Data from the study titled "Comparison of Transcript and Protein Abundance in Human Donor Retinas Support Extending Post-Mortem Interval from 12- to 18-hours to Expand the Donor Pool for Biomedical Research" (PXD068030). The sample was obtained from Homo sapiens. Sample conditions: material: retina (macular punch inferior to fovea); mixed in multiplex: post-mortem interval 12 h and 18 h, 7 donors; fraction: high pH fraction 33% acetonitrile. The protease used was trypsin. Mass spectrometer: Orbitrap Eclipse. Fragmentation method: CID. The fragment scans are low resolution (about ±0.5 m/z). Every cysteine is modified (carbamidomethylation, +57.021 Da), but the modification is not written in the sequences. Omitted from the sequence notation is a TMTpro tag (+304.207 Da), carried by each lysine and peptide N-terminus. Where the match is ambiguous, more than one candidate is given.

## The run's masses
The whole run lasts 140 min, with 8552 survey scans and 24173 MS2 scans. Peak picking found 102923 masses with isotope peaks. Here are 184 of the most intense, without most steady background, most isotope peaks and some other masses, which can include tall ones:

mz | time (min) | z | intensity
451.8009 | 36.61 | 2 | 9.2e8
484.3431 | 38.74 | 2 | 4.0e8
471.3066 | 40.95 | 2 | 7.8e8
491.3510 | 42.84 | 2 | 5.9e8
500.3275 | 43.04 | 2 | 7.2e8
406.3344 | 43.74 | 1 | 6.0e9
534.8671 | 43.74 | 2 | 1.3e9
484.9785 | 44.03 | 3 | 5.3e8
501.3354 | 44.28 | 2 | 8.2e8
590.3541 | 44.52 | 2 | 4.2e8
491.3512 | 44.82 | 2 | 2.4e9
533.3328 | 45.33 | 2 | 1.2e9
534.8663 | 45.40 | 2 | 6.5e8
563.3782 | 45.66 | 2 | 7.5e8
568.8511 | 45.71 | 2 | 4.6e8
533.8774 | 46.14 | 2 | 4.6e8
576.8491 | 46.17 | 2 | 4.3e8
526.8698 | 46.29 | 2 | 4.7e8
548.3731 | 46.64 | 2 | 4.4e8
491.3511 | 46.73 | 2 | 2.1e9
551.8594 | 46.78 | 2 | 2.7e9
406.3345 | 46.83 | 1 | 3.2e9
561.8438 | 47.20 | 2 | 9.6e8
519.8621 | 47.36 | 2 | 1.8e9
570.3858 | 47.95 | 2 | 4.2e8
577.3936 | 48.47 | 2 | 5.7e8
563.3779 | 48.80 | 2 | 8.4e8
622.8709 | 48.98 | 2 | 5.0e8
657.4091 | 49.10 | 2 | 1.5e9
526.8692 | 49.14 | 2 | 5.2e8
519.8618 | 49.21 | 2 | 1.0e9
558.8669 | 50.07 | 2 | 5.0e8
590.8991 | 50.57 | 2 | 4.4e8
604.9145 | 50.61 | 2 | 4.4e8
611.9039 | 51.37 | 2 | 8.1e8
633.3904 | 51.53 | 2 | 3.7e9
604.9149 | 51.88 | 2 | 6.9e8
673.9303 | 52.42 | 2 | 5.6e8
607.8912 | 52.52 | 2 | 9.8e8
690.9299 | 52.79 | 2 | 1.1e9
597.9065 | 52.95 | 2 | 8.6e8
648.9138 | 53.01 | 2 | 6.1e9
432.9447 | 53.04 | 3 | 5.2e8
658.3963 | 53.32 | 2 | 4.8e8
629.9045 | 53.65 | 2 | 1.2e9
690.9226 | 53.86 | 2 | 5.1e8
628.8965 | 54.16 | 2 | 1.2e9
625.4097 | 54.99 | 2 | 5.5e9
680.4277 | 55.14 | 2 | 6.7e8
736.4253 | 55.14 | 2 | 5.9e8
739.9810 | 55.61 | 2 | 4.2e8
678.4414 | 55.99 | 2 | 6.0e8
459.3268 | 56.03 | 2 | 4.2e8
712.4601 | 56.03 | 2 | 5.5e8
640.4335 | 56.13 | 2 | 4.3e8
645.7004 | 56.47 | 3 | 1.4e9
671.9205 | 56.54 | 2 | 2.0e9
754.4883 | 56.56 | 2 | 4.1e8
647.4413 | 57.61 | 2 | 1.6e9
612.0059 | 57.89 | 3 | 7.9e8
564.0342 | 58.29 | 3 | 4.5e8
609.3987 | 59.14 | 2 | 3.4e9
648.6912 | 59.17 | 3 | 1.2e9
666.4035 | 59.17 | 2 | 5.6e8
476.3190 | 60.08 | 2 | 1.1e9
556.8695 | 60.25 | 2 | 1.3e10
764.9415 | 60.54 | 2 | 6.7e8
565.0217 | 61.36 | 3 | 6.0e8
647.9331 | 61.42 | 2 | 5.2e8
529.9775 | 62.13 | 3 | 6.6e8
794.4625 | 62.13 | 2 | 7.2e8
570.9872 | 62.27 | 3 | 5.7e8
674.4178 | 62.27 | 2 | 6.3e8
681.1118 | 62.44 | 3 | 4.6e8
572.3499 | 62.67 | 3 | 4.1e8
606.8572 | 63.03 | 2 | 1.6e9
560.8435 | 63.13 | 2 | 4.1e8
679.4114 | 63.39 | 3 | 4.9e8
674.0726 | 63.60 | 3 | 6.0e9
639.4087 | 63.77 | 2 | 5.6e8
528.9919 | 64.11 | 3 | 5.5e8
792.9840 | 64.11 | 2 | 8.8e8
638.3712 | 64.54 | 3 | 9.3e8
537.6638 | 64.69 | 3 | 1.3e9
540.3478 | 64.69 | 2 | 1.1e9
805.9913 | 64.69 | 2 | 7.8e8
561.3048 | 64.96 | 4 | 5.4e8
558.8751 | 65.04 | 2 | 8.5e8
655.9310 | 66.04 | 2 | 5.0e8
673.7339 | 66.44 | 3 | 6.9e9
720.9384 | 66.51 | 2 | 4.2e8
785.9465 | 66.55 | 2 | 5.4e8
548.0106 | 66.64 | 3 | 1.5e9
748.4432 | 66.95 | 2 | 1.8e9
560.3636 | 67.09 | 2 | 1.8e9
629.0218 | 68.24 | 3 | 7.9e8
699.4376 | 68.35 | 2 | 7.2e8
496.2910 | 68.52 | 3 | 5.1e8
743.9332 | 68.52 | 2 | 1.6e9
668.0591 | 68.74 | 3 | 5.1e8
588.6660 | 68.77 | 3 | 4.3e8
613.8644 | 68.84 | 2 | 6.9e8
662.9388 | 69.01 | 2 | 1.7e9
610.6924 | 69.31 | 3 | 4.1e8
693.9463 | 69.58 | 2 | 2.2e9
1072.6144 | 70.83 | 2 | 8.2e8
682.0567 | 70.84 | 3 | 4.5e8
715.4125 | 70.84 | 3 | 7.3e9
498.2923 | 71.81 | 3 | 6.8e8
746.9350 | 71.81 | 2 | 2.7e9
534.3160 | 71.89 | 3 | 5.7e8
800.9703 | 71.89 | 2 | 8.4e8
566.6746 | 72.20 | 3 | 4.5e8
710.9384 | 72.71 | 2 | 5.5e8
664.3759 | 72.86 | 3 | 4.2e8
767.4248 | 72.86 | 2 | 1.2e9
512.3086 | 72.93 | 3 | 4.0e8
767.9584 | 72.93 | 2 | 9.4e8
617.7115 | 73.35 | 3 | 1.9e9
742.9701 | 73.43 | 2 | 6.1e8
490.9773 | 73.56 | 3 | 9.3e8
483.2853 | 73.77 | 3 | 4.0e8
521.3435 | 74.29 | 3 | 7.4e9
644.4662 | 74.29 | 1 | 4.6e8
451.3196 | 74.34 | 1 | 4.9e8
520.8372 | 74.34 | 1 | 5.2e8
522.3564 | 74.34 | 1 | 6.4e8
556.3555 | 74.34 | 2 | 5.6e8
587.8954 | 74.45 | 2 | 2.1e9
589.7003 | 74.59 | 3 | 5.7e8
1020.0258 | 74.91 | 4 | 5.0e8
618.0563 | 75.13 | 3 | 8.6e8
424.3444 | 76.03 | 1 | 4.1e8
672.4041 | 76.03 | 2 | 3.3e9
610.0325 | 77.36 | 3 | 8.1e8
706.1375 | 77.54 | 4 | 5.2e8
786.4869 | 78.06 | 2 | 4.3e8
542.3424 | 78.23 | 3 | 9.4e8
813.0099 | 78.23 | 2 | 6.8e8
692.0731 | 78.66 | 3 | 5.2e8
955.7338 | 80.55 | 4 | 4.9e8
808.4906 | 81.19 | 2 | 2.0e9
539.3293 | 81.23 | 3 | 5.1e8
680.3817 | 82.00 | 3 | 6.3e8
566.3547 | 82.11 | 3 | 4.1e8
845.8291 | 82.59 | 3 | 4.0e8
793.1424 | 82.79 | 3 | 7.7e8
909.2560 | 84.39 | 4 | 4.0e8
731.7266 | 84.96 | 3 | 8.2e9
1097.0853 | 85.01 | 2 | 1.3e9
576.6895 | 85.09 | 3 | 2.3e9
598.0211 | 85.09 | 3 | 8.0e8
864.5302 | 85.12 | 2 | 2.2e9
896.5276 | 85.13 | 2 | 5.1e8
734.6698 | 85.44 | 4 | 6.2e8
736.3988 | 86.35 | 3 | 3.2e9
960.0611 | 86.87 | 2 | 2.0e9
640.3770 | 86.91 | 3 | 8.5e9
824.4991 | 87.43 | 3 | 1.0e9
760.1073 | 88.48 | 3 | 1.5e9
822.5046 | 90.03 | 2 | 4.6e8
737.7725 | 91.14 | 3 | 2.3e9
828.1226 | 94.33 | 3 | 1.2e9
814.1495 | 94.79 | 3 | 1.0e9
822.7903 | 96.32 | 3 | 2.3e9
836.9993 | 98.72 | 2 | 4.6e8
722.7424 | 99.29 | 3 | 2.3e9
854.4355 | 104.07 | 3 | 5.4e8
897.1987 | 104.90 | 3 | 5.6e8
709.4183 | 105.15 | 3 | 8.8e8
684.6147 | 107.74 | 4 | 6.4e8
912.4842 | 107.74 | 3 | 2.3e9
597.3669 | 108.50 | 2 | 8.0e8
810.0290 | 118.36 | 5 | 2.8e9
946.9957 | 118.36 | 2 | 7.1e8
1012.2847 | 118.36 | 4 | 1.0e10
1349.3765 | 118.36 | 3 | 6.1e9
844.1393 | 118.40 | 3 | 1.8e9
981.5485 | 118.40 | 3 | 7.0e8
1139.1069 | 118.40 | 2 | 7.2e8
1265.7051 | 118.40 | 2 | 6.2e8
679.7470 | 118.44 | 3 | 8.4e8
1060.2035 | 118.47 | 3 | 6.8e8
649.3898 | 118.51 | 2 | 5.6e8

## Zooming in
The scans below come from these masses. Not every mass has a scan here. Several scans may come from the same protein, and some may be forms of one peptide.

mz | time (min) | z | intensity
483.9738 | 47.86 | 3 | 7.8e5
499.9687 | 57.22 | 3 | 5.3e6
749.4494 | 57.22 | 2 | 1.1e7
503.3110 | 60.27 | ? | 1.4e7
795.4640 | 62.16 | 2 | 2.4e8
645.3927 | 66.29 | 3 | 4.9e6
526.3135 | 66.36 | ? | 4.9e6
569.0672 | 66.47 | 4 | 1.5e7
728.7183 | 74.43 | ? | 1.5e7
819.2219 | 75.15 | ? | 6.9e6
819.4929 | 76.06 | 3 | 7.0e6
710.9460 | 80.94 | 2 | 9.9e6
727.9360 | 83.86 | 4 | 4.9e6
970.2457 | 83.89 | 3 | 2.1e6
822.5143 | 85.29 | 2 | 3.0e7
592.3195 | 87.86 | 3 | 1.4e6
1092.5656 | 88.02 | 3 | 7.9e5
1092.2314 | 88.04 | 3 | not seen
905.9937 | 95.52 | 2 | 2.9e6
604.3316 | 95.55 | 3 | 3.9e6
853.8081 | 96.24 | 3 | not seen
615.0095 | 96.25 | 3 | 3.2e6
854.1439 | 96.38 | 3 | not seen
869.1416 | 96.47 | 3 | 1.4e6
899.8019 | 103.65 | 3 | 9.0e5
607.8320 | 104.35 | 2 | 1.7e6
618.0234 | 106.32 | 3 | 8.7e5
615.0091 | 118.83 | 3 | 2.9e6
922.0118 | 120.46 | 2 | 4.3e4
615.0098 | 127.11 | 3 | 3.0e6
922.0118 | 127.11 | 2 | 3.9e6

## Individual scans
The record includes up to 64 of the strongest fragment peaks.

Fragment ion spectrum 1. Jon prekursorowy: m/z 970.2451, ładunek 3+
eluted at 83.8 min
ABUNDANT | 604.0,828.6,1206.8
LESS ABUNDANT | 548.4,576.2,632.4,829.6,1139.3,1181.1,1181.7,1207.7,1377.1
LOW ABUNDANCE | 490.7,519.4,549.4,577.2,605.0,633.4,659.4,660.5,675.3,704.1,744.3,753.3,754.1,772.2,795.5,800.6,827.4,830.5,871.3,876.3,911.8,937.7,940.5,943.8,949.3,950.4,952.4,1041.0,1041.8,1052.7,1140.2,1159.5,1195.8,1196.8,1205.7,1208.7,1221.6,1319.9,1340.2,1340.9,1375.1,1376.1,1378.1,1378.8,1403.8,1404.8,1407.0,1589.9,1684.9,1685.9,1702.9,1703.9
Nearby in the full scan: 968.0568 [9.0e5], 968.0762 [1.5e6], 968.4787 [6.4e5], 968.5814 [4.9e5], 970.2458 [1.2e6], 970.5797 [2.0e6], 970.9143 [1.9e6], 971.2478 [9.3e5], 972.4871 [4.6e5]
Peak assignments: {"y2 +PK": 548.4, "y5 +PEK": 1206.8, "y5(2+)": 604.0, "y6 +I": 1319.9, "y6(2+)": 660.5, "y7 +S": 1407.0, "y7(2+)": 704.1, "y11(2+)": 949.3, "y13(2+) +PS": 1041.0, "y15(2+) +PV": 1139.3, "y16(2+) +L": 1195.8, "b2 +TL": 519.4, "b3 +L": 632.4, "b5 +PV": 828.6, "b10": 1403.8, "b12 +VS": 1589.9, "b12(2+)": 795.5, "b13 +I": 1702.9, "b16(2+) +PEK": 1181.1, "b13-H2O": 1684.9, "y2 M+1": 549.4, "b3 M+1": 633.4, "b5 M+1": 829.6, "y5 M+1": 1207.7, "b10 M+1": 1404.8, "b13-H2O M+1": 1685.9, "b13 M+1": 1703.9}
Candidate: TLLPVPSFEDVSIPEKPK - 0.99

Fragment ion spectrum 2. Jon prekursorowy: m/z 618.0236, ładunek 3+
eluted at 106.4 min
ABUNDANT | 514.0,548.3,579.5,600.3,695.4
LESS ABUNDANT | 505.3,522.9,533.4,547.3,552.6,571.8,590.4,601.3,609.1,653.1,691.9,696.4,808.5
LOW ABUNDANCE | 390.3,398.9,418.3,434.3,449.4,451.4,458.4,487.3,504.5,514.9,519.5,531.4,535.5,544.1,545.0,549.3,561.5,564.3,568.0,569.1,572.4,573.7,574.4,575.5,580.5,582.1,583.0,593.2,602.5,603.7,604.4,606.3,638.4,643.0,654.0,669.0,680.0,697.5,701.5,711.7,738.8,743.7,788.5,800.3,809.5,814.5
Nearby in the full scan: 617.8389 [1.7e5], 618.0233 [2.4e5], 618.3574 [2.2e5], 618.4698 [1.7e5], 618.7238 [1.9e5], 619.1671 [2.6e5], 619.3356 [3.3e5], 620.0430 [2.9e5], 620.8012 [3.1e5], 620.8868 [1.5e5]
Peak assignments: {"y3 +EFR": 451.4, "y4 +P": 548.3, "y5 +F": 695.4, "y6 +L": 808.5, "b1 +L": 418.3, "b2 +L": 531.4, "b5 +PSV": 814.5, "b6(2+) +T": 458.4, "b7(2+) +E": 522.9, "b8(2+) +L": 579.5, "b9(2+) +F": 653.1, "b10(2+) +P": 701.5, "y3-NH3": 434.3, "b7-H2O(2+)": 514.0, "a1": 390.3, "a3": 600.3, "y4 M+1": 549.3, "y5 M+1": 696.4, "y6 M+1": 809.5}
Candidate: LLPSVTELFPEFR - 0.99

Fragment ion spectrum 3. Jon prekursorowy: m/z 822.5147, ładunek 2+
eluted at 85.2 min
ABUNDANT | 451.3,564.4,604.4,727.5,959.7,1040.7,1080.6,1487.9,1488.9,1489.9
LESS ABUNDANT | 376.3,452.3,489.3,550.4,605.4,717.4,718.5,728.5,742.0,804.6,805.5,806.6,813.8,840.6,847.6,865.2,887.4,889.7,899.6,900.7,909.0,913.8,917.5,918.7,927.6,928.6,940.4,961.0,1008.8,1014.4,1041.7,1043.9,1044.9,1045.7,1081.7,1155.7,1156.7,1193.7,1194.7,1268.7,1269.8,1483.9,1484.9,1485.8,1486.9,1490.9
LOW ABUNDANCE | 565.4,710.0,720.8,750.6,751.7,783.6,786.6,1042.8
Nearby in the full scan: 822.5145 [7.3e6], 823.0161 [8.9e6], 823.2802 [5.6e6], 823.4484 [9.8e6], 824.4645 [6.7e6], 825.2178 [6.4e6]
Peak assignments: {"y1 +K": 451.3, "y2 +L": 564.4, "y3 +Y": 727.5, "y4 +L": 840.6, "y5 +S": 927.6, "y6 +L": 1040.7, "y7 +D": 1155.7, "y8 +L": 1268.7, "b1 +A": 376.3, "b2 +L": 489.3, "b3 +D": 604.4, "b4 +L": 717.4, "b5 +S": 804.6, "b6 +L": 917.5, "b7 +Y": 1080.6, "b8 +L": 1193.7, "b6-H2O": 899.6, "p-H2O(2+)": 813.8, "y1 M+1": 452.3, "y2 M+1": 565.4, "b3 M+1": 605.4, "b4 M+1": 718.5, "y3 M+1": 728.5, "b6 M+1": 918.7, "y6 M+1": 1041.7, "b7 M+1": 1081.7, "y7 M+1": 1156.7, "b8 M+1": 1194.7}
Candidate: ALDLSLYLK - 0.99

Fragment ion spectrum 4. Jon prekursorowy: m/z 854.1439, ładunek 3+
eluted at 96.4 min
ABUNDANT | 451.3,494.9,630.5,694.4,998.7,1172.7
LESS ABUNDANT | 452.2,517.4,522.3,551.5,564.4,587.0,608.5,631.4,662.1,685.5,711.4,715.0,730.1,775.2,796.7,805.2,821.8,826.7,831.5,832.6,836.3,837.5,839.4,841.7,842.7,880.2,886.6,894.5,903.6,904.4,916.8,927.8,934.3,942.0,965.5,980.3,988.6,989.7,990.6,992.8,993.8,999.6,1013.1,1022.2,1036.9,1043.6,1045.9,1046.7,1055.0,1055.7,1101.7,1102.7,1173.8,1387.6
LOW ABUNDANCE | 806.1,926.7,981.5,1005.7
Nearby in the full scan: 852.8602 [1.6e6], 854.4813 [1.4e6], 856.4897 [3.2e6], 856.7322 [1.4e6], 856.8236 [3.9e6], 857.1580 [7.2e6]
Peak assignments: {"y1 +K": 451.3, "y2 +I": 564.4, "y3 +M[Oxidation]": 711.4, "y4 +Q": 839.4, "y6 +GF": 1043.6, "y6(2+)": 522.3, "y8(2+) +GD": 608.5, "y10 +N[Deamidated]G": 1387.6, "y10(2+)": 694.4, "y11(2+) +A": 730.1, "y15(2+)": 965.5, "y16(2+) +L": 1022.2, "b2 +VI": 517.4, "b3 +L": 630.5, "b6 +PNF": 988.6, "b7 +L": 1101.7, "b8 +A": 1172.7, "b16(2+)": 998.7, "b17(2+) +I": 1055.0, "y10-H2O(2+)": 685.5, "b16-H2O(2+)": 989.7, "y1 M+1": 452.2, "b3 M+1": 631.4, "b7 M+1": 1102.7, "b8 M+1": 1173.8}
Candidate: VILPNFLAN[Deamidated]GGDGFQM[Oxidation]IK picked at isotope +1 - 0.90

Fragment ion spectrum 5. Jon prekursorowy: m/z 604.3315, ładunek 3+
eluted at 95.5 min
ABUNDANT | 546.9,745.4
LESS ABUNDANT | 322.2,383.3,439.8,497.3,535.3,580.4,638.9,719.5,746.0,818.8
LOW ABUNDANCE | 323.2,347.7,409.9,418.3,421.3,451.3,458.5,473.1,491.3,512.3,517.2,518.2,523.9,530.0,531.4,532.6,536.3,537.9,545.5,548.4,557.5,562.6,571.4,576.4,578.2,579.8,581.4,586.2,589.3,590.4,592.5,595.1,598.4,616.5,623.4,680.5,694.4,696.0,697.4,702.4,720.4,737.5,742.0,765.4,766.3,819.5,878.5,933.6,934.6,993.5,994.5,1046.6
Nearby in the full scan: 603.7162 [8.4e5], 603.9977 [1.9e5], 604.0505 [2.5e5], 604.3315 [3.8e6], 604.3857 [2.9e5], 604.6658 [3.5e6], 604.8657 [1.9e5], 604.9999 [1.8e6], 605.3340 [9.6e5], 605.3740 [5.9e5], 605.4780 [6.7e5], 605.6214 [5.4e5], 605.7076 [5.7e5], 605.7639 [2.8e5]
Peak assignments: {"y2 +FR": 322.2, "y3 +V": 421.3, "y4 +N": 535.3, "y6 +LA": 719.5, "y7(2+) +V": 409.9, "y8 +D": 933.6, "y9 +L": 1046.6, "y9(2+)": 523.9, "b3 +CSA": 623.4, "b4 +A": 694.4, "b5 +A": 765.4, "b5(2+)": 383.3, "b6 +L": 878.5, "b6(2+)": 439.8, "b7 +D": 993.5, "b7(2+)": 497.3, "b8(2+) +V": 546.9, "b10(2+) +LA": 638.9, "b12(2+) +NV": 745.4, "b13(2+) +F": 818.8, "y5-NH3": 589.3, "y6-NH3": 702.4, "y4 M+1": 536.3, "y5-NH3 M+1": 590.4, "y6 M+1": 720.4, "b5 M+1": 766.3, "y8 M+1": 934.6, "b7 M+1": 994.5}
Candidate: CSAAALDVLANVFR - 0.99

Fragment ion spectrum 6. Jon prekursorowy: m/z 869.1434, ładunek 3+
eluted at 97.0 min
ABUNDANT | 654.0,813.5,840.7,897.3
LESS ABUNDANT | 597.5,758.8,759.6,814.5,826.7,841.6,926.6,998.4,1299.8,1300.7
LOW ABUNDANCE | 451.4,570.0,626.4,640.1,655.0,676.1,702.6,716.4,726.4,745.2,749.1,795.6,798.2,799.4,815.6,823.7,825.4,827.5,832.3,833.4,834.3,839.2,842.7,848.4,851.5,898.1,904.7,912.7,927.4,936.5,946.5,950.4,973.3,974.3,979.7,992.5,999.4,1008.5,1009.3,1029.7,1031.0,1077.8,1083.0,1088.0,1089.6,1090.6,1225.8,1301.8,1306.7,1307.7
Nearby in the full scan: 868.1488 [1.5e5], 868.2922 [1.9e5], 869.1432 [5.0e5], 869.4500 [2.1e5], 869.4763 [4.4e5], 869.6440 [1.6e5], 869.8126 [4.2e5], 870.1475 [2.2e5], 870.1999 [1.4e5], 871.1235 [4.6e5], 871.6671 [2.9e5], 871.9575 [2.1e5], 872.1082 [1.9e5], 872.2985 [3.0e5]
Peak assignments: {"y6": 716.4, "y7 +P": 813.5, "y8 +I": 926.6, "y9 +Y": 1089.6, "y11 +PL": 1299.8, "b4": 799.4, "b5 +H": 936.5, "b7(2+) +QE": 597.5, "b8 +L": 1306.7, "b8(2+)": 654.0, "b9(2+) +P": 702.6, "b10(2+) +L": 758.8, "b11(2+) +Y": 840.7, "b12(2+) +I": 897.3, "y14-H2O(2+)": 826.7, "y7 M+1": 814.5, "y8 M+1": 927.4, "y9 M+1": 1090.6, "y11 M+1": 1300.7, "b8 M+1": 1307.7}
Candidate: EAFFHQELPLYIPPPIFSR - 0.99

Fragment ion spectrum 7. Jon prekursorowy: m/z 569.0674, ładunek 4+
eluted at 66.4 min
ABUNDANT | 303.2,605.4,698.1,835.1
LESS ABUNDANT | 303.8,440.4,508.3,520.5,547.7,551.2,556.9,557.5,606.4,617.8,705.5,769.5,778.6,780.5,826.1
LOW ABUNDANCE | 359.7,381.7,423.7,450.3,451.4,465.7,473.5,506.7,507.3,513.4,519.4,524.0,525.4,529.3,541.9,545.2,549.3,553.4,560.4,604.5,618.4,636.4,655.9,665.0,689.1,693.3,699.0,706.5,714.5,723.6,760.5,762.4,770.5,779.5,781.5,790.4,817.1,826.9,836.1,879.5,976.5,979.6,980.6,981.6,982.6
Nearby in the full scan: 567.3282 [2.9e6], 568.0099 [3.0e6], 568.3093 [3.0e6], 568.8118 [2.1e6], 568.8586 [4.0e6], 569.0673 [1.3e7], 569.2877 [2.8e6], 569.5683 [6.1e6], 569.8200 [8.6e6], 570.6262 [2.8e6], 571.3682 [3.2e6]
Peak assignments: {"y2 +GK": 508.3, "y3 +P": 605.4, "y3(2+)": 303.2, "y6(2+) +VQL": 473.5, "y9(2+) +TST": 617.8, "y10(2+) +C": 698.1, "b2 +ML": 549.3, "b3 +S": 636.4, "b5 +SG": 780.5, "b6 +V": 879.5, "b6(2+)": 440.4, "b7(2+) +C": 520.5, "b10(2+) +TST": 665.0, "b11(2+) +V": 714.5, "b12(2+) +Q": 778.6, "b13(2+) +L": 835.1, "b5-H2O": 762.4, "b10-H2O(2+)": 655.9, "b12-H2O(2+)": 769.5, "b13-H2O(2+)": 826.1, "b11-H2O(2+) or b4-H2O": 705.5, "y3 M+1": 606.4, "b5 M+1": 781.5}
Candidate: MLSSGVCTSTVQLPGK - 0.99

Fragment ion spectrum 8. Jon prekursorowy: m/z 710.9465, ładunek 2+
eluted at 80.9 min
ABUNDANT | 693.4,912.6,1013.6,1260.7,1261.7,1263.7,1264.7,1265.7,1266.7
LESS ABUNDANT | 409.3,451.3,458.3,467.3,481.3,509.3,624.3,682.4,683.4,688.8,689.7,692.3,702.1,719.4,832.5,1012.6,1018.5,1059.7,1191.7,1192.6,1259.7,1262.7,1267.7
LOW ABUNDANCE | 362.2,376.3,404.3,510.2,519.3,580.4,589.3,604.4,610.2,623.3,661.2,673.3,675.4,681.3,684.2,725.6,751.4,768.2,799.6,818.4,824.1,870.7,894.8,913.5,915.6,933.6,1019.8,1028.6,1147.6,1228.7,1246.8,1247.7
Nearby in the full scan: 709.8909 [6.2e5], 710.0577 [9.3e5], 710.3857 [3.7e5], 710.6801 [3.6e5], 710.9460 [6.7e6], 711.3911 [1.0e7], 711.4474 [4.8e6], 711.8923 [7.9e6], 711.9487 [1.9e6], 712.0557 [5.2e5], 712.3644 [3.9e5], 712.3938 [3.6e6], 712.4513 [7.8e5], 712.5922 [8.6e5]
Peak assignments: {"y5": 589.3, "y8 +PLI": 912.6, "y9 +F": 1059.7, "b1 +G": 362.2, "b2 +F": 509.3, "b4 +PL": 719.4, "b5 +I": 832.5, "b6 +T": 933.6, "b8 +IT": 1147.6, "b9 +V": 1246.8, "b6-H2O": 915.6, "b7-H2O": 1028.6, "b9-H2O": 1228.7, "a2": 481.3, "p-H2O(2+)": 702.1, "b2 M+1": 510.2, "y8 M+1": 913.5}
Candidate: GFPLITITVR - 0.90

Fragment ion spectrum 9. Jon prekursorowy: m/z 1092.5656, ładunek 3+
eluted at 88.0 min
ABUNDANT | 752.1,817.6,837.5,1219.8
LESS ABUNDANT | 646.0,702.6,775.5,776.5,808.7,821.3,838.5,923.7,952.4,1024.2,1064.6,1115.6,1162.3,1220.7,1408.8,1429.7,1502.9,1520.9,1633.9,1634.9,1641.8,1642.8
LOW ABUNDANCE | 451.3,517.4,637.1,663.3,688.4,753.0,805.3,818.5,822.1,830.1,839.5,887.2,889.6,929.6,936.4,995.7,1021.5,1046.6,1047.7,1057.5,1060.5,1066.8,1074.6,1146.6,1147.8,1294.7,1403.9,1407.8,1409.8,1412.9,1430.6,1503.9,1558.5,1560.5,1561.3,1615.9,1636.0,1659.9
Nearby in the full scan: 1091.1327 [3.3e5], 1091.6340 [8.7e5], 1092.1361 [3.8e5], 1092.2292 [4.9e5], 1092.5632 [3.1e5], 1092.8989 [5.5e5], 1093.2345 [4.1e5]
Peak assignments: {"y1 +K": 451.3, "y4 +PCE": 837.5, "y5 +D": 952.4, "y6 +Y": 1115.6, "y10": 1429.7, "y12 +PD": 1641.8, "y12(2+)": 821.3, "y13(2+) +M": 887.2, "y14(2+) +V": 936.4, "y16(2+) +GI": 1021.5, "y23(2+)": 1407.8, "b7": 1146.6, "b9(2+) +SG": 646.0, "b10(2+) +I": 702.6, "b11 +V": 1502.9, "b11(2+)": 752.1, "b12 +M": 1633.9, "b12(2+)": 817.6, "b14(2+) +PD": 923.7, "b16(2+) +GS": 995.7, "b17(2+) +G": 1024.2, "b19(2+) +IY": 1162.3, "b20(2+) +D": 1219.8, "b23(2+) +PCE": 1412.9, "b12-H2O": 1615.9, "b12-H2O(2+)": 808.7, "b10 or b23-H2O(2+)": 1403.9, "y4 M+1": 838.5, "b7 M+1": 1147.8, "y10 M+1": 1430.6, "b11 M+1": 1503.9, "b12 M+1": 1634.9, "y12 M+1": 1642.8}
Candidate: RVLECLASGIVMPDGSGIYDPCEK picked at isotope +1 - 0.99

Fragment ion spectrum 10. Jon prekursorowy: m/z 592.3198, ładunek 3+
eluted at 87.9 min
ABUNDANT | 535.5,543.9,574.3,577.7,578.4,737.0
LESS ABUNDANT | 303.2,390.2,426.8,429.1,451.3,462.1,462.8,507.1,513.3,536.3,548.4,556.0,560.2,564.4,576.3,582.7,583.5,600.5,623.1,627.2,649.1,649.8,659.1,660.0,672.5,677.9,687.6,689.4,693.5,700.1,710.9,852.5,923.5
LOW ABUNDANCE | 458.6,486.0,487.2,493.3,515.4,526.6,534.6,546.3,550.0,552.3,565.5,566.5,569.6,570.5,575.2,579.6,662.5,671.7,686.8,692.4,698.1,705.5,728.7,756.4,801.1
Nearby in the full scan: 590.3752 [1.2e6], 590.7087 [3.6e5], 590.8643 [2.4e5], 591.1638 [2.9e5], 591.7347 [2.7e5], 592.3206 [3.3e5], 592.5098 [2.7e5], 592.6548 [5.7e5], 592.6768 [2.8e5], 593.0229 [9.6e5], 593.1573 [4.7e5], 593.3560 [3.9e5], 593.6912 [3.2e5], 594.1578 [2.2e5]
Peak assignments: {"y3 +GAR": 303.2, "y4 +S": 390.2, "y5 +W": 576.3, "y6 +L": 689.4, "y10(2+)": 564.4, "b4": 705.5, "b7(2+) +FAY": 543.9, "b8(2+) +L": 600.5, "b9(2+) +W": 693.5, "b10(2+) +S": 737.0, "b12(2+) +GA": 801.1, "y8(2+) or b6(2+)": 462.1, "y7 or b5": 852.5, "y8 or b6": 923.5}
Candidate: TIEGFAYLWSGAR - 0.99

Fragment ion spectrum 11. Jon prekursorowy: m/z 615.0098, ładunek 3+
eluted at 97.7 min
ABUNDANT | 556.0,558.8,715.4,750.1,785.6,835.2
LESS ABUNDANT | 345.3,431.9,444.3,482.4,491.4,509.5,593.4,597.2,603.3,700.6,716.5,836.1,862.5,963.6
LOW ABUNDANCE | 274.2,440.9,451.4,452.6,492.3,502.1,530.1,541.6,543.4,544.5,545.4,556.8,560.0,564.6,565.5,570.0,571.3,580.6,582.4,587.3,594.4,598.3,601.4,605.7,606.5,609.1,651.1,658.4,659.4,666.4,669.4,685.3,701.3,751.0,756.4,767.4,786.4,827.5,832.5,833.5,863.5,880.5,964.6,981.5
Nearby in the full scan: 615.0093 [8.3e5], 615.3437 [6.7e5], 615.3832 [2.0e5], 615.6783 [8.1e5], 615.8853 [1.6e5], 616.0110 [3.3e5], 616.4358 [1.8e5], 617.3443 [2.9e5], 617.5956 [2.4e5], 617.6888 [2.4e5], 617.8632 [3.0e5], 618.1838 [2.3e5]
Peak assignments: {"y2 +VR": 274.2, "y3 +A": 345.3, "y4 +V": 444.3, "y5 +V": 543.4, "y6 +D": 658.4, "y7 +G": 715.4, "y8 +F": 862.5, "y8(2+)": 431.9, "y9 +T": 963.6, "y9(2+)": 482.4, "b3 +MVM": 666.4, "b4 +T": 767.4, "b5 +L": 880.5, "b6 +T": 981.5, "b6(2+)": 491.4, "b8(2+) +FG": 593.4, "b9(2+) +D": 651.1, "b10(2+) +V": 700.6, "b11(2+) +V": 750.1, "b12(2+) +A": 785.6, "b13(2+) +V": 835.2, "b7-H2O(2+)": 556.0, "y6 M+1": 659.4, "y7 M+1": 716.5, "y8 M+1": 863.5, "y9 M+1": 964.6}
Candidate: MVMTLTFGDVVAVR - 0.99

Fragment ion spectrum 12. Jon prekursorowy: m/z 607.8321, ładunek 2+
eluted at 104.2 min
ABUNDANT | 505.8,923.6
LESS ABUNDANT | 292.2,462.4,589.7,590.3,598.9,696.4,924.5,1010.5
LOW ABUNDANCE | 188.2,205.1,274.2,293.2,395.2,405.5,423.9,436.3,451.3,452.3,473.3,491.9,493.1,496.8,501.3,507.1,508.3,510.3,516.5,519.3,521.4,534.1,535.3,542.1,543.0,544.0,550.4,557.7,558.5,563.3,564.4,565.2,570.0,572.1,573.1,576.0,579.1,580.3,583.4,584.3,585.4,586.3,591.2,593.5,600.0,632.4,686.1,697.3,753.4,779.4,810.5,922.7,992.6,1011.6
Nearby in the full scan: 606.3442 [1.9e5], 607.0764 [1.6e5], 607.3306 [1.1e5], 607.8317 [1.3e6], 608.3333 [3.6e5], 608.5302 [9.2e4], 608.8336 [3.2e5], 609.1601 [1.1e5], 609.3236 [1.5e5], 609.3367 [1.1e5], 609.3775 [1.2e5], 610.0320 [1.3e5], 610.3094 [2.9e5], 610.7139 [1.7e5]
Peak assignments: {"y1 +W": 205.1, "y2 +S": 292.2, "y4 +GL": 462.4, "y5 +G": 519.3, "y6 +I": 632.4, "y7 +F": 779.4, "b1 +M": 436.3, "b2 +F": 583.4, "b3 +I": 696.4, "b4 +G": 753.4, "b5 +G": 810.5, "b6 +L": 923.6, "b7 +S": 1010.5, "y2-H2O": 274.2, "y5-H2O": 501.3, "b7-H2O": 992.6, "p-H2O(2+)": 598.9, "b2 M+1": 584.3, "b3 M+1": 697.3, "b6 M+1": 924.5, "b7 M+1": 1011.6}
Candidate: MFIGGLSW - 0.99

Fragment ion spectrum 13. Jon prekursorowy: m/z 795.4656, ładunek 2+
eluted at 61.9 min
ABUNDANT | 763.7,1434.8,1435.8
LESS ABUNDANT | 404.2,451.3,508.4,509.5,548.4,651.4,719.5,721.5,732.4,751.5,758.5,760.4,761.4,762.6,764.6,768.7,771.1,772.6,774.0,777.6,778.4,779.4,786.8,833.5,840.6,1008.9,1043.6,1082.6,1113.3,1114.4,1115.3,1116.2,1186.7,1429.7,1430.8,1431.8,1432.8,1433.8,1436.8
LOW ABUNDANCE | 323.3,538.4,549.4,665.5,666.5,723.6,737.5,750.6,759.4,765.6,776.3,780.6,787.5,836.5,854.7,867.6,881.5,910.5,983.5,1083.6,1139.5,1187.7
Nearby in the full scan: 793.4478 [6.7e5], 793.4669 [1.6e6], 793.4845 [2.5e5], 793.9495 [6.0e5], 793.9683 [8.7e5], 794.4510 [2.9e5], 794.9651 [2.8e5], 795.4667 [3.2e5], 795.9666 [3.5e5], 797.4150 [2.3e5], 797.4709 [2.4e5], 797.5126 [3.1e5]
Peak assignments: {"y1 +K": 451.3, "y2 +S": 538.4, "y3 +L": 651.4, "y4 +V": 750.6, "y5 +M": 881.5, "b5": 840.6, "b8 +VLS": 1139.5, "y4-H2O": 732.4, "p-H2O(2+)": 786.8}
Candidate: ATTMMVLSK - 0.90

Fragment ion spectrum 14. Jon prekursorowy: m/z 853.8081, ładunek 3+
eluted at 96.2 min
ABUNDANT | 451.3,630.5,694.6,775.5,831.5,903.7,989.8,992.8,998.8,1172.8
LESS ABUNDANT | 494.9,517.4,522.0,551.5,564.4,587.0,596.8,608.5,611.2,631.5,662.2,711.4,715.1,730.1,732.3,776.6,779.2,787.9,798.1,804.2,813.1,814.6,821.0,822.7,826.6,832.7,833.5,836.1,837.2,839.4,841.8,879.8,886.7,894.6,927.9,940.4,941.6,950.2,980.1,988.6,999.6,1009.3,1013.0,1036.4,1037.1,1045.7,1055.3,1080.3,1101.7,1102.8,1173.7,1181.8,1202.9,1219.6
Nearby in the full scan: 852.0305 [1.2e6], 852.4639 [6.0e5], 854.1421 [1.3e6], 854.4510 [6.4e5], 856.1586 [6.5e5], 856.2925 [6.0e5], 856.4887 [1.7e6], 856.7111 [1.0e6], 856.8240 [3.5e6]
Peak assignments: {"y1 +K": 451.3, "y2 +I": 564.4, "y3 +M[Oxidation]": 711.4, "y4 +Q": 839.4, "y8(2+)": 608.5, "y10(2+) +N[Deamidated]G": 694.6, "y11(2+) +A": 730.1, "b2 +VI": 517.4, "b3 +L": 630.5, "b6 +PNF": 988.6, "b7 +L": 1101.7, "b8 +A": 1172.8, "b16(2+)": 998.8, "b17(2+) +I": 1055.3, "b3 M+1": 631.5, "b7 M+1": 1102.8, "b8 M+1": 1173.7}
Candidate: VILPNFLAN[Deamidated]GGDGFQM[Oxidation]IK - 0.90

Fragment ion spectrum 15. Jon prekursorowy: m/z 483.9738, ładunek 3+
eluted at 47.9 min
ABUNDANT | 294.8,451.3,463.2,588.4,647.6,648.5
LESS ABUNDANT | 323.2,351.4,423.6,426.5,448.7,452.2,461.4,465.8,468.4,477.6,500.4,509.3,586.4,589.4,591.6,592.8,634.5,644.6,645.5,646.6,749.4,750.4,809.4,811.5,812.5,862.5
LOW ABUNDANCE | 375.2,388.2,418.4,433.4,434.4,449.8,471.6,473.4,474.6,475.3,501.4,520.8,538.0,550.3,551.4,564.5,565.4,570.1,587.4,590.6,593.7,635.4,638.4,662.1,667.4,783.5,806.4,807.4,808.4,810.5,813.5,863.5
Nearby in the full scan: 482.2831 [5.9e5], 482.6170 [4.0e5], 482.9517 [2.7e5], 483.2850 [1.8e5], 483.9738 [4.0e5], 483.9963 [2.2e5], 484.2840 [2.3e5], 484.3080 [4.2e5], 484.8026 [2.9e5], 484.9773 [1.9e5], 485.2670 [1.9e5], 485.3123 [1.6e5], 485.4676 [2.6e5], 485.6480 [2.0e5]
Peak assignments: {"y1 +K": 451.3, "y2 +H": 588.4, "y2(2+)": 294.8, "y6(2+)": 538.0, "b2 +AP": 473.4, "b3 +I": 586.4, "b4 +Y": 749.4, "b4(2+)": 375.2, "b5 +L": 862.5, "b6(2+) +H": 500.4, "y1 M+1": 452.2, "b3 M+1": 587.4, "y2 M+1": 589.4, "b4 M+1": 750.4, "b5 M+1": 863.5}
Candidate: APIYLHK - 0.99

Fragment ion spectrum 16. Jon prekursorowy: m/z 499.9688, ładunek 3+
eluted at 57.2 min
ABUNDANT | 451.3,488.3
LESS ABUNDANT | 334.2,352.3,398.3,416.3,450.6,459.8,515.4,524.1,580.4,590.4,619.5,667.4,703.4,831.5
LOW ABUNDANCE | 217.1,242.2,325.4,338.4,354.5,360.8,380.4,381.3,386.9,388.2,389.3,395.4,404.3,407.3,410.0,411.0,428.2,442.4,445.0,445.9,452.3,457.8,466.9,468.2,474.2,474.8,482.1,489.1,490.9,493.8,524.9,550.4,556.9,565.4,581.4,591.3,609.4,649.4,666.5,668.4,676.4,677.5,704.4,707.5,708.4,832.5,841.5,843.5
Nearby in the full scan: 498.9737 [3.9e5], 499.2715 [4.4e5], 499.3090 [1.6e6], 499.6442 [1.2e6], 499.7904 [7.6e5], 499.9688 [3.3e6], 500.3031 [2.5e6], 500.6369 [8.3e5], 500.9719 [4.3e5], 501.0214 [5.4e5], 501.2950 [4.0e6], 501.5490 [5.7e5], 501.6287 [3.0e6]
Peak assignments: {"y1 +K": 451.3, "y2 +E": 580.4, "y3 +S": 667.4, "y3(2+)": 334.2, "y4(2+) +Q": 398.3, "b1 +V": 404.3, "b2 +W": 590.4, "b3 +L": 703.4, "b3(2+)": 352.3, "b4 +Q": 831.5, "b4(2+)": 416.3, "b5(2+) +S": 459.8, "b6(2+) +E": 524.1, "y3-H2O": 649.4, "y4-H2O(2+)": 389.3, "b6-H2O(2+)": 515.4, "y1 M+1": 452.3, "y2 M+1": 581.4, "b2 M+1": 591.3, "y3 M+1": 668.4, "b3 M+1": 704.4, "b4 M+1": 832.5}
Candidate: VWLQSEK - 0.99

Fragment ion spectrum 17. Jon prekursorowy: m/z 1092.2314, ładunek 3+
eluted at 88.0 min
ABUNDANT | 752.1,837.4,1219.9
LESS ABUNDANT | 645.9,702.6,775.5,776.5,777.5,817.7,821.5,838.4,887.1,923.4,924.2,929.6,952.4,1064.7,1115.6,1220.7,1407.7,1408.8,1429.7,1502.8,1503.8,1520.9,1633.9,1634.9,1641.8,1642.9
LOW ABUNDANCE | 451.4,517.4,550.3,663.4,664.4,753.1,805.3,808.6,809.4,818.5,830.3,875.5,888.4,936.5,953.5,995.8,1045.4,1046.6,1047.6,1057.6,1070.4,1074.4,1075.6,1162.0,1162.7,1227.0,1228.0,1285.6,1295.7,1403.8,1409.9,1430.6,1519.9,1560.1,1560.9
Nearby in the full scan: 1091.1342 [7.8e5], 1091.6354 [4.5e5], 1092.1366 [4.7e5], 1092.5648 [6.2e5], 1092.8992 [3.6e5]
Peak assignments: {"y1 +K": 451.4, "y4 +PCE": 837.4, "y5 +D": 952.4, "y6 +Y": 1115.6, "y8 +GI": 1285.6, "y10 +GS": 1429.7, "y12 +PD": 1641.8, "y12(2+)": 821.5, "y13(2+) +M": 887.1, "y14(2+) +V": 936.5, "y23(2+)": 1407.7, "b9(2+)": 645.9, "b10(2+) +I": 702.6, "b11 +V": 1502.8, "b11(2+)": 752.1, "b12 +M": 1633.9, "b12(2+)": 817.7, "b14(2+) +PD": 923.4, "b16(2+) +GS": 995.8, "b19(2+) +GIY": 1162.0, "b20(2+) +D": 1219.9, "b6-H2O": 1057.6, "b12-H2O(2+)": 808.6, "b10 or b23-H2O(2+)": 1403.8, "y4 M+1": 838.4, "y5 M+1": 953.5, "y10 M+1": 1430.6, "b11 M+1": 1503.8, "b12 M+1": 1634.9, "y12 M+1": 1642.9}
Candidate: RVLECLASGIVMPDGSGIYDPCEK - 0.99

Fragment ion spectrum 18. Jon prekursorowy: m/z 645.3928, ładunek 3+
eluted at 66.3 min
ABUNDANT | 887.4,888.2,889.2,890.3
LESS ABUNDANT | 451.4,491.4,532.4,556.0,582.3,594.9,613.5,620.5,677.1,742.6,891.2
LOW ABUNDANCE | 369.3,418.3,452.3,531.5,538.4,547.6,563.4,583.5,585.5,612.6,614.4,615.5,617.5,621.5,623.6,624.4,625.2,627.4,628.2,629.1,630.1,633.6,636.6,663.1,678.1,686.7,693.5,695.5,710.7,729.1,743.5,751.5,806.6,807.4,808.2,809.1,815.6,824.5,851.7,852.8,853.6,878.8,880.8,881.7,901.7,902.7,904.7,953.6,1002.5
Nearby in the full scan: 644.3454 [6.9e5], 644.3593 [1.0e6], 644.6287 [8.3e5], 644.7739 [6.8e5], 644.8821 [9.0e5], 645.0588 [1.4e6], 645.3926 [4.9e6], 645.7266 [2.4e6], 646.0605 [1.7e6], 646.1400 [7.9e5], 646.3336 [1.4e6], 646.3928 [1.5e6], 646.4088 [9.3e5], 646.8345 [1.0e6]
Peak assignments: {"y1 +K": 451.4, "y2 +M": 582.3, "y3 +I": 695.5, "y4 +E": 824.5, "y5 +E": 953.6, "b3(2+) +KML": 491.4, "b4(2+) +E": 556.0, "b5(2+) +E": 620.5, "b6(2+) +I": 677.1, "b7(2+) +M": 742.6, "y1 M+1": 452.3, "y2 M+1": 583.5}
Candidate: KMLEEIMK - 0.99

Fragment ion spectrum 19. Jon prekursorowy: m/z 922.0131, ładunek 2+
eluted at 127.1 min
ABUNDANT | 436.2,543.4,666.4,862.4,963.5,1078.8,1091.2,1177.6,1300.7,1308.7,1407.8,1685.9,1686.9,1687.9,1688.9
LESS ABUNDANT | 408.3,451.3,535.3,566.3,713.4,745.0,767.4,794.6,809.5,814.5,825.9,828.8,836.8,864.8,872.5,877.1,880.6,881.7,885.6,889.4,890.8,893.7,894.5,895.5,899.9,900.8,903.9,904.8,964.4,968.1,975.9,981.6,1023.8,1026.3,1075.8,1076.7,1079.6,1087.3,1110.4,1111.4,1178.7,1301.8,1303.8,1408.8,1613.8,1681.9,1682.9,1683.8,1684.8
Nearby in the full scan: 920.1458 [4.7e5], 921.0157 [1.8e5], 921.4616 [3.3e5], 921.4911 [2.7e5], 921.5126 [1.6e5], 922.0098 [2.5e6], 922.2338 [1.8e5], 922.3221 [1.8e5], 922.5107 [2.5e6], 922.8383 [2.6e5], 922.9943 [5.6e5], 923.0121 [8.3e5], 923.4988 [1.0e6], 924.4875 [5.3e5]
The same neutral mass as scan 11, in a different charge state, but 29 min later. The peaks in common include scan 11's b3, b4, b5, b6, y5, y8 and y9.
Peak assignments: {"y5": 543.4, "y8 +FGD": 862.4, "y9 +T": 963.5, "y10 +L": 1076.7, "y11 +T": 1177.6, "y12 +M": 1308.7, "y13 +V": 1407.8, "b1 +M": 436.2, "b2 +V": 535.3, "b3 +M": 666.4, "b4 +T": 767.4, "b5 +L": 880.6, "b6 +T": 981.6, "b9 +FGD": 1300.7, "a1": 408.3, "b5 M+1": 881.7, "y9 M+1": 964.4, "y11 M+1": 1178.7, "b9 M+1": 1301.8, "y13 M+1": 1408.8}
Candidate: MVMTLTFGDVVAVR - 0.99

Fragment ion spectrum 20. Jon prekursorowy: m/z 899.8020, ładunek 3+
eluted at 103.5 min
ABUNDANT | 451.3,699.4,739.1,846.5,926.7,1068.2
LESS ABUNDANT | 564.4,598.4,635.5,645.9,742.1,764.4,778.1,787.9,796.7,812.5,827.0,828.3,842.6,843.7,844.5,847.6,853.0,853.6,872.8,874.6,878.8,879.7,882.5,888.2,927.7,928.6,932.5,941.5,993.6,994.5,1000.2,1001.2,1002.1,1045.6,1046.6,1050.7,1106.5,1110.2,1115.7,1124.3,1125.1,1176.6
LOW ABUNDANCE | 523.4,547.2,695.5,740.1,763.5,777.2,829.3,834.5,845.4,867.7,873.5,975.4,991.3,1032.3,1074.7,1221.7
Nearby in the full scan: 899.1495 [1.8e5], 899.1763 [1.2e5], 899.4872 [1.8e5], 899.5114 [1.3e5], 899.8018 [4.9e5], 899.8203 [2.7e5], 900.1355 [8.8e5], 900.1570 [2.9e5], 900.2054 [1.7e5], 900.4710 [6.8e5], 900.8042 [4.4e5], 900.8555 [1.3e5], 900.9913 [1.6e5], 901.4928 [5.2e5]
Peak assignments: {"y1 +K": 451.3, "y2 +M[Oxidation]": 598.4, "y3 +T": 699.4, "y4 +F": 846.5, "y5 +F": 993.6, "y6 +L": 1106.5, "y7 +D": 1221.7, "y10(2+) +MNW": 827.0, "b5": 764.4, "b7 +PA": 932.5, "b8 +I": 1045.6, "b9 +M": 1176.6, "b10(2+) +N": 645.9, "b11(2+) +W": 739.1, "b12(2+) +D": 796.7, "b13(2+) +L": 853.0, "b14(2+) +F": 926.7, "b15(2+) +F": 1000.2, "b16(2+) +T": 1050.7, "b17(2+) +M[Oxidation]": 1124.3, "y4 M+1": 847.6, "y5 M+1": 994.5, "b8 M+1": 1046.6}
Candidate: TAADTPAIMNWDLFFTM[Oxidation]K - 0.99

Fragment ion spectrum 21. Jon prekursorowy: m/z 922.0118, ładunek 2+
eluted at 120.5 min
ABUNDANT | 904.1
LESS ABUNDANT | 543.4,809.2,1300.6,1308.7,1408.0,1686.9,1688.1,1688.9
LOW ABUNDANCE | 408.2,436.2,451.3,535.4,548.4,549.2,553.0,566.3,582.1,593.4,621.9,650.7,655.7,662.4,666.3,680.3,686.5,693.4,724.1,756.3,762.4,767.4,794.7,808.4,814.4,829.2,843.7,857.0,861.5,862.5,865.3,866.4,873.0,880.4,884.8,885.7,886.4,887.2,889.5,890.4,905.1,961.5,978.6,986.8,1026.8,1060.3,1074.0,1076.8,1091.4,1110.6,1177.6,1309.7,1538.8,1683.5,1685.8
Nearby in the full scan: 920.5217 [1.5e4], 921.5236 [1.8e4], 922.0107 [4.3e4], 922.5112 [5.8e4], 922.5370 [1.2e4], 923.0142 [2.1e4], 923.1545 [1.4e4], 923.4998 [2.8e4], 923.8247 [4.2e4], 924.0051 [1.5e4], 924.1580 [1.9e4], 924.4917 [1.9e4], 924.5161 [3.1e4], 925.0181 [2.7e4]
The same neutral mass as scan 11, in a different charge state, but 23 min later. Recurring here: scan 11's b3, b4, b5 and y5.
Peak assignments: {"y5": 543.4, "y11": 1177.6, "y12 +M": 1308.7, "b1 +M": 436.2, "b2 +V": 535.4, "b3 +M": 666.3, "b4 +T": 767.4, "b5 +L": 880.4, "b9": 1300.6, "b7-H2O": 1110.6, "a1": 408.2, "y8 or b5-H2O": 862.5, "y12 M+1": 1309.7}
Candidate: MVMTLTFGDVVAVR - 0.99

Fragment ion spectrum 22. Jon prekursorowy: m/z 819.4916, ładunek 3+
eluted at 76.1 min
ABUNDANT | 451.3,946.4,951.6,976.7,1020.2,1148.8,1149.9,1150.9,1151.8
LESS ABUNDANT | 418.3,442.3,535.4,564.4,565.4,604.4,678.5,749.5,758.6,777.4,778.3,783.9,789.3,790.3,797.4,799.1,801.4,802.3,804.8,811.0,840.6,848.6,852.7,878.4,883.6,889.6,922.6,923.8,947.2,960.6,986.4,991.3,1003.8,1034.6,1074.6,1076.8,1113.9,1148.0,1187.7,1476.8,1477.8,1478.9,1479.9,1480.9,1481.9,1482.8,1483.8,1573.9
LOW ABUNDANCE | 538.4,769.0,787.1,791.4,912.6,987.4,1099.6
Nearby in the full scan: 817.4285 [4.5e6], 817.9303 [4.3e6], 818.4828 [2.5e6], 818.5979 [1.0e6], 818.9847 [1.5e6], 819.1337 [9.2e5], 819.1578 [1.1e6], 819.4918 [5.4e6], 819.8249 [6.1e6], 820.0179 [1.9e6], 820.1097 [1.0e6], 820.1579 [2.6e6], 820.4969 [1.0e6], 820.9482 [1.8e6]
Peak assignments: {"y1 +K": 451.3, "y2 +K": 883.6, "y2(2+)": 442.3, "y4(2+) +AN[Deamidated]": 535.4, "y8": 1481.9, "y9(2+) +P": 790.3, "y10(2+) +T": 840.6, "y12(2+) +PD": 946.4, "y13(2+) +F": 1020.2, "b1 +L": 418.3, "b2 +F": 565.4, "b4 +PD": 777.4, "b5 +T": 878.4, "b12": 1573.9, "b13(2+) +K": 1003.8, "b4 M+1": 778.3, "y8 M+1": 1482.8}
Candidate: LFPDTPLALDAN[Deamidated]KK - 0.99

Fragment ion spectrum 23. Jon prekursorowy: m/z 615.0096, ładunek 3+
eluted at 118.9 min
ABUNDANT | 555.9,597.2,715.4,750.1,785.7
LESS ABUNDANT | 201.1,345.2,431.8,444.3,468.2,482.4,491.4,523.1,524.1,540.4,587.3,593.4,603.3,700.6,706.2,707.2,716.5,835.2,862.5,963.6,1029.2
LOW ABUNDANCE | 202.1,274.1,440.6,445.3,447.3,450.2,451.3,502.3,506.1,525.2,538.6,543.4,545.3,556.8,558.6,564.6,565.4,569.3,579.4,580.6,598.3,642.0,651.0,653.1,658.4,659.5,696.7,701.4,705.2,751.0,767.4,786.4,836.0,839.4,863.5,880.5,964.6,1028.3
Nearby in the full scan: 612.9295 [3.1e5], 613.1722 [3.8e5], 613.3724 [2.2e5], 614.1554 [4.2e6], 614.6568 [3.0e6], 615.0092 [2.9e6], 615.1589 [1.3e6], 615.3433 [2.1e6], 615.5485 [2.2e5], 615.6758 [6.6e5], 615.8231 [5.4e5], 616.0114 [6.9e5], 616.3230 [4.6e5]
The same precursor as scan 11, but 21 min later. The peaks in common include that scan's y3, y4, y5, y6, y7, y8, y8(2+) and y9(2+).
Peak assignments: {"y2 +VR": 274.1, "y3 +A": 345.2, "y4 +V": 444.3, "y5 +V": 543.4, "y6 +D": 658.4, "y7 +G": 715.4, "y8 +F": 862.5, "y8(2+)": 431.8, "y9(2+) +T": 482.4, "b4": 767.4, "b5 +L": 880.5, "b6(2+) +T": 491.4, "b8(2+) +FG": 593.4, "b9(2+) +D": 651.0, "b10(2+) +V": 700.6, "b11(2+) +V": 750.1, "b12(2+) +A": 785.7, "b13(2+) +V": 835.2, "b7-H2O(2+)": 555.9, "b9-H2O(2+)": 642.0, "y9 or b6-H2O": 963.6, "y4 M+1": 445.3, "y7 M+1": 716.5, "y8 M+1": 863.5}
Candidate: MVMTLTFGDVVAVR - 0.99

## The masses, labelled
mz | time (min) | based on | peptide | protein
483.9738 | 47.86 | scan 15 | APIYLHK | TAF1
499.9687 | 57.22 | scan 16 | VWLQSEK | ERAP1
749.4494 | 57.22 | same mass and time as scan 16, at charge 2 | VWLQSEK | ERAP1
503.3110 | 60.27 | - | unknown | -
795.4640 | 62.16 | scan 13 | ATTMMVLSK | NARS2
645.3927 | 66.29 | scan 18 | KMLEEIMK | FGG
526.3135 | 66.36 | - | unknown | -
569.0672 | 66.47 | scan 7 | MLSSGVCTSTVQLPGK | RDH11
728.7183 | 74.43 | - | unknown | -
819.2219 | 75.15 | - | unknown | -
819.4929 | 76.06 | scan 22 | LFPDTPLALDAN[Deamidated]KK | ILF3
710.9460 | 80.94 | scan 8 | GFPLITITVR | ERAP1
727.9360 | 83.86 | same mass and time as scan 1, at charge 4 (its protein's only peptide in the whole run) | TLLPVPSFEDVSIPEKPK | MRPL16 (rests on one peptide)
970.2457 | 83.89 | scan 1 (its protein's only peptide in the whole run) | TLLPVPSFEDVSIPEKPK | MRPL16 (rests on one peptide)
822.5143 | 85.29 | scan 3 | ALDLSLYLK | ERAP1
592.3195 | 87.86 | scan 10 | TIEGFAYLWSGAR | HNRNPUL1
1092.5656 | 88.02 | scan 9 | RVLECLASGIVMPDGSGIYDPCEK picked at isotope +1 | ILF3
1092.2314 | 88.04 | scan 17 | RVLECLASGIVMPDGSGIYDPCEK | ILF3
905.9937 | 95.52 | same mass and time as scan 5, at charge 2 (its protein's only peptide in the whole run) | CSAAALDVLANVFR | TNPO2 (rests on one peptide)
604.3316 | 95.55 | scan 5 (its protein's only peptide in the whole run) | CSAAALDVLANVFR | TNPO2 (rests on one peptide)
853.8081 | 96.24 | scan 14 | VILPNFLAN[Deamidated]GGDGFQM[Oxidation]IK | NT5E
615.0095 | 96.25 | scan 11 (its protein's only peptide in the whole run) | MVMTLTFGDVVAVR | FABP7 (rests on one peptide)
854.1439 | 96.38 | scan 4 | VILPNFLAN[Deamidated]GGDGFQM[Oxidation]IK picked at isotope +1 | NT5E
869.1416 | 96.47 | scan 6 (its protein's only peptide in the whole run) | EAFFHQELPLYIPPPIFSR | GTF3C5 (rests on one peptide)
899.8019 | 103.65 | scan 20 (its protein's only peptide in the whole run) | TAADTPAIMNWDLFFTM[Oxidation]K | PREPL (rests on one peptide)
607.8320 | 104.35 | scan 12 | MFIGGLSW | HNRNPD (or a close relative)
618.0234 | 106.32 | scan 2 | LLPSVTELFPEFR | TAF1 (or a close relative)
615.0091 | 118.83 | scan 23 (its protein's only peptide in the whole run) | MVMTLTFGDVVAVR | FABP7 (rests on one peptide)
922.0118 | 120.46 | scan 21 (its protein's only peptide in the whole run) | MVMTLTFGDVVAVR | FABP7 (rests on one peptide)
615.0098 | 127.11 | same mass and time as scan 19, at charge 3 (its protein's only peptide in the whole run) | MVMTLTFGDVVAVR | FABP7 (rests on one peptide)
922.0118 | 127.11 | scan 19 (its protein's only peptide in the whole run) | MVMTLTFGDVVAVR | FABP7 (rests on one peptide)

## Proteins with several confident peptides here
- Scans 2 and 15: 2 peptides of Transcription initiation factor TFIID subunit 1 (TAF1, P21675). These scans cover residues 243-255 and 771-777 of its 1893 residues. 1 of the peptides could also come from a close relative.
- Scans 3, 8 and 16: 3 peptides of Endoplasmic reticulum aminopeptidase 1 (ERAP1, Q9NZ08). These scans cover residues 529-538, 657-665 and 931-937 of its 941 residues.
- Scans 9, 17 and 22: 2 peptides of Interleukin enhancer-binding factor 3 (ILF3, Q12906). These scans cover residues 274-297 and 588-601 of its 894 residues.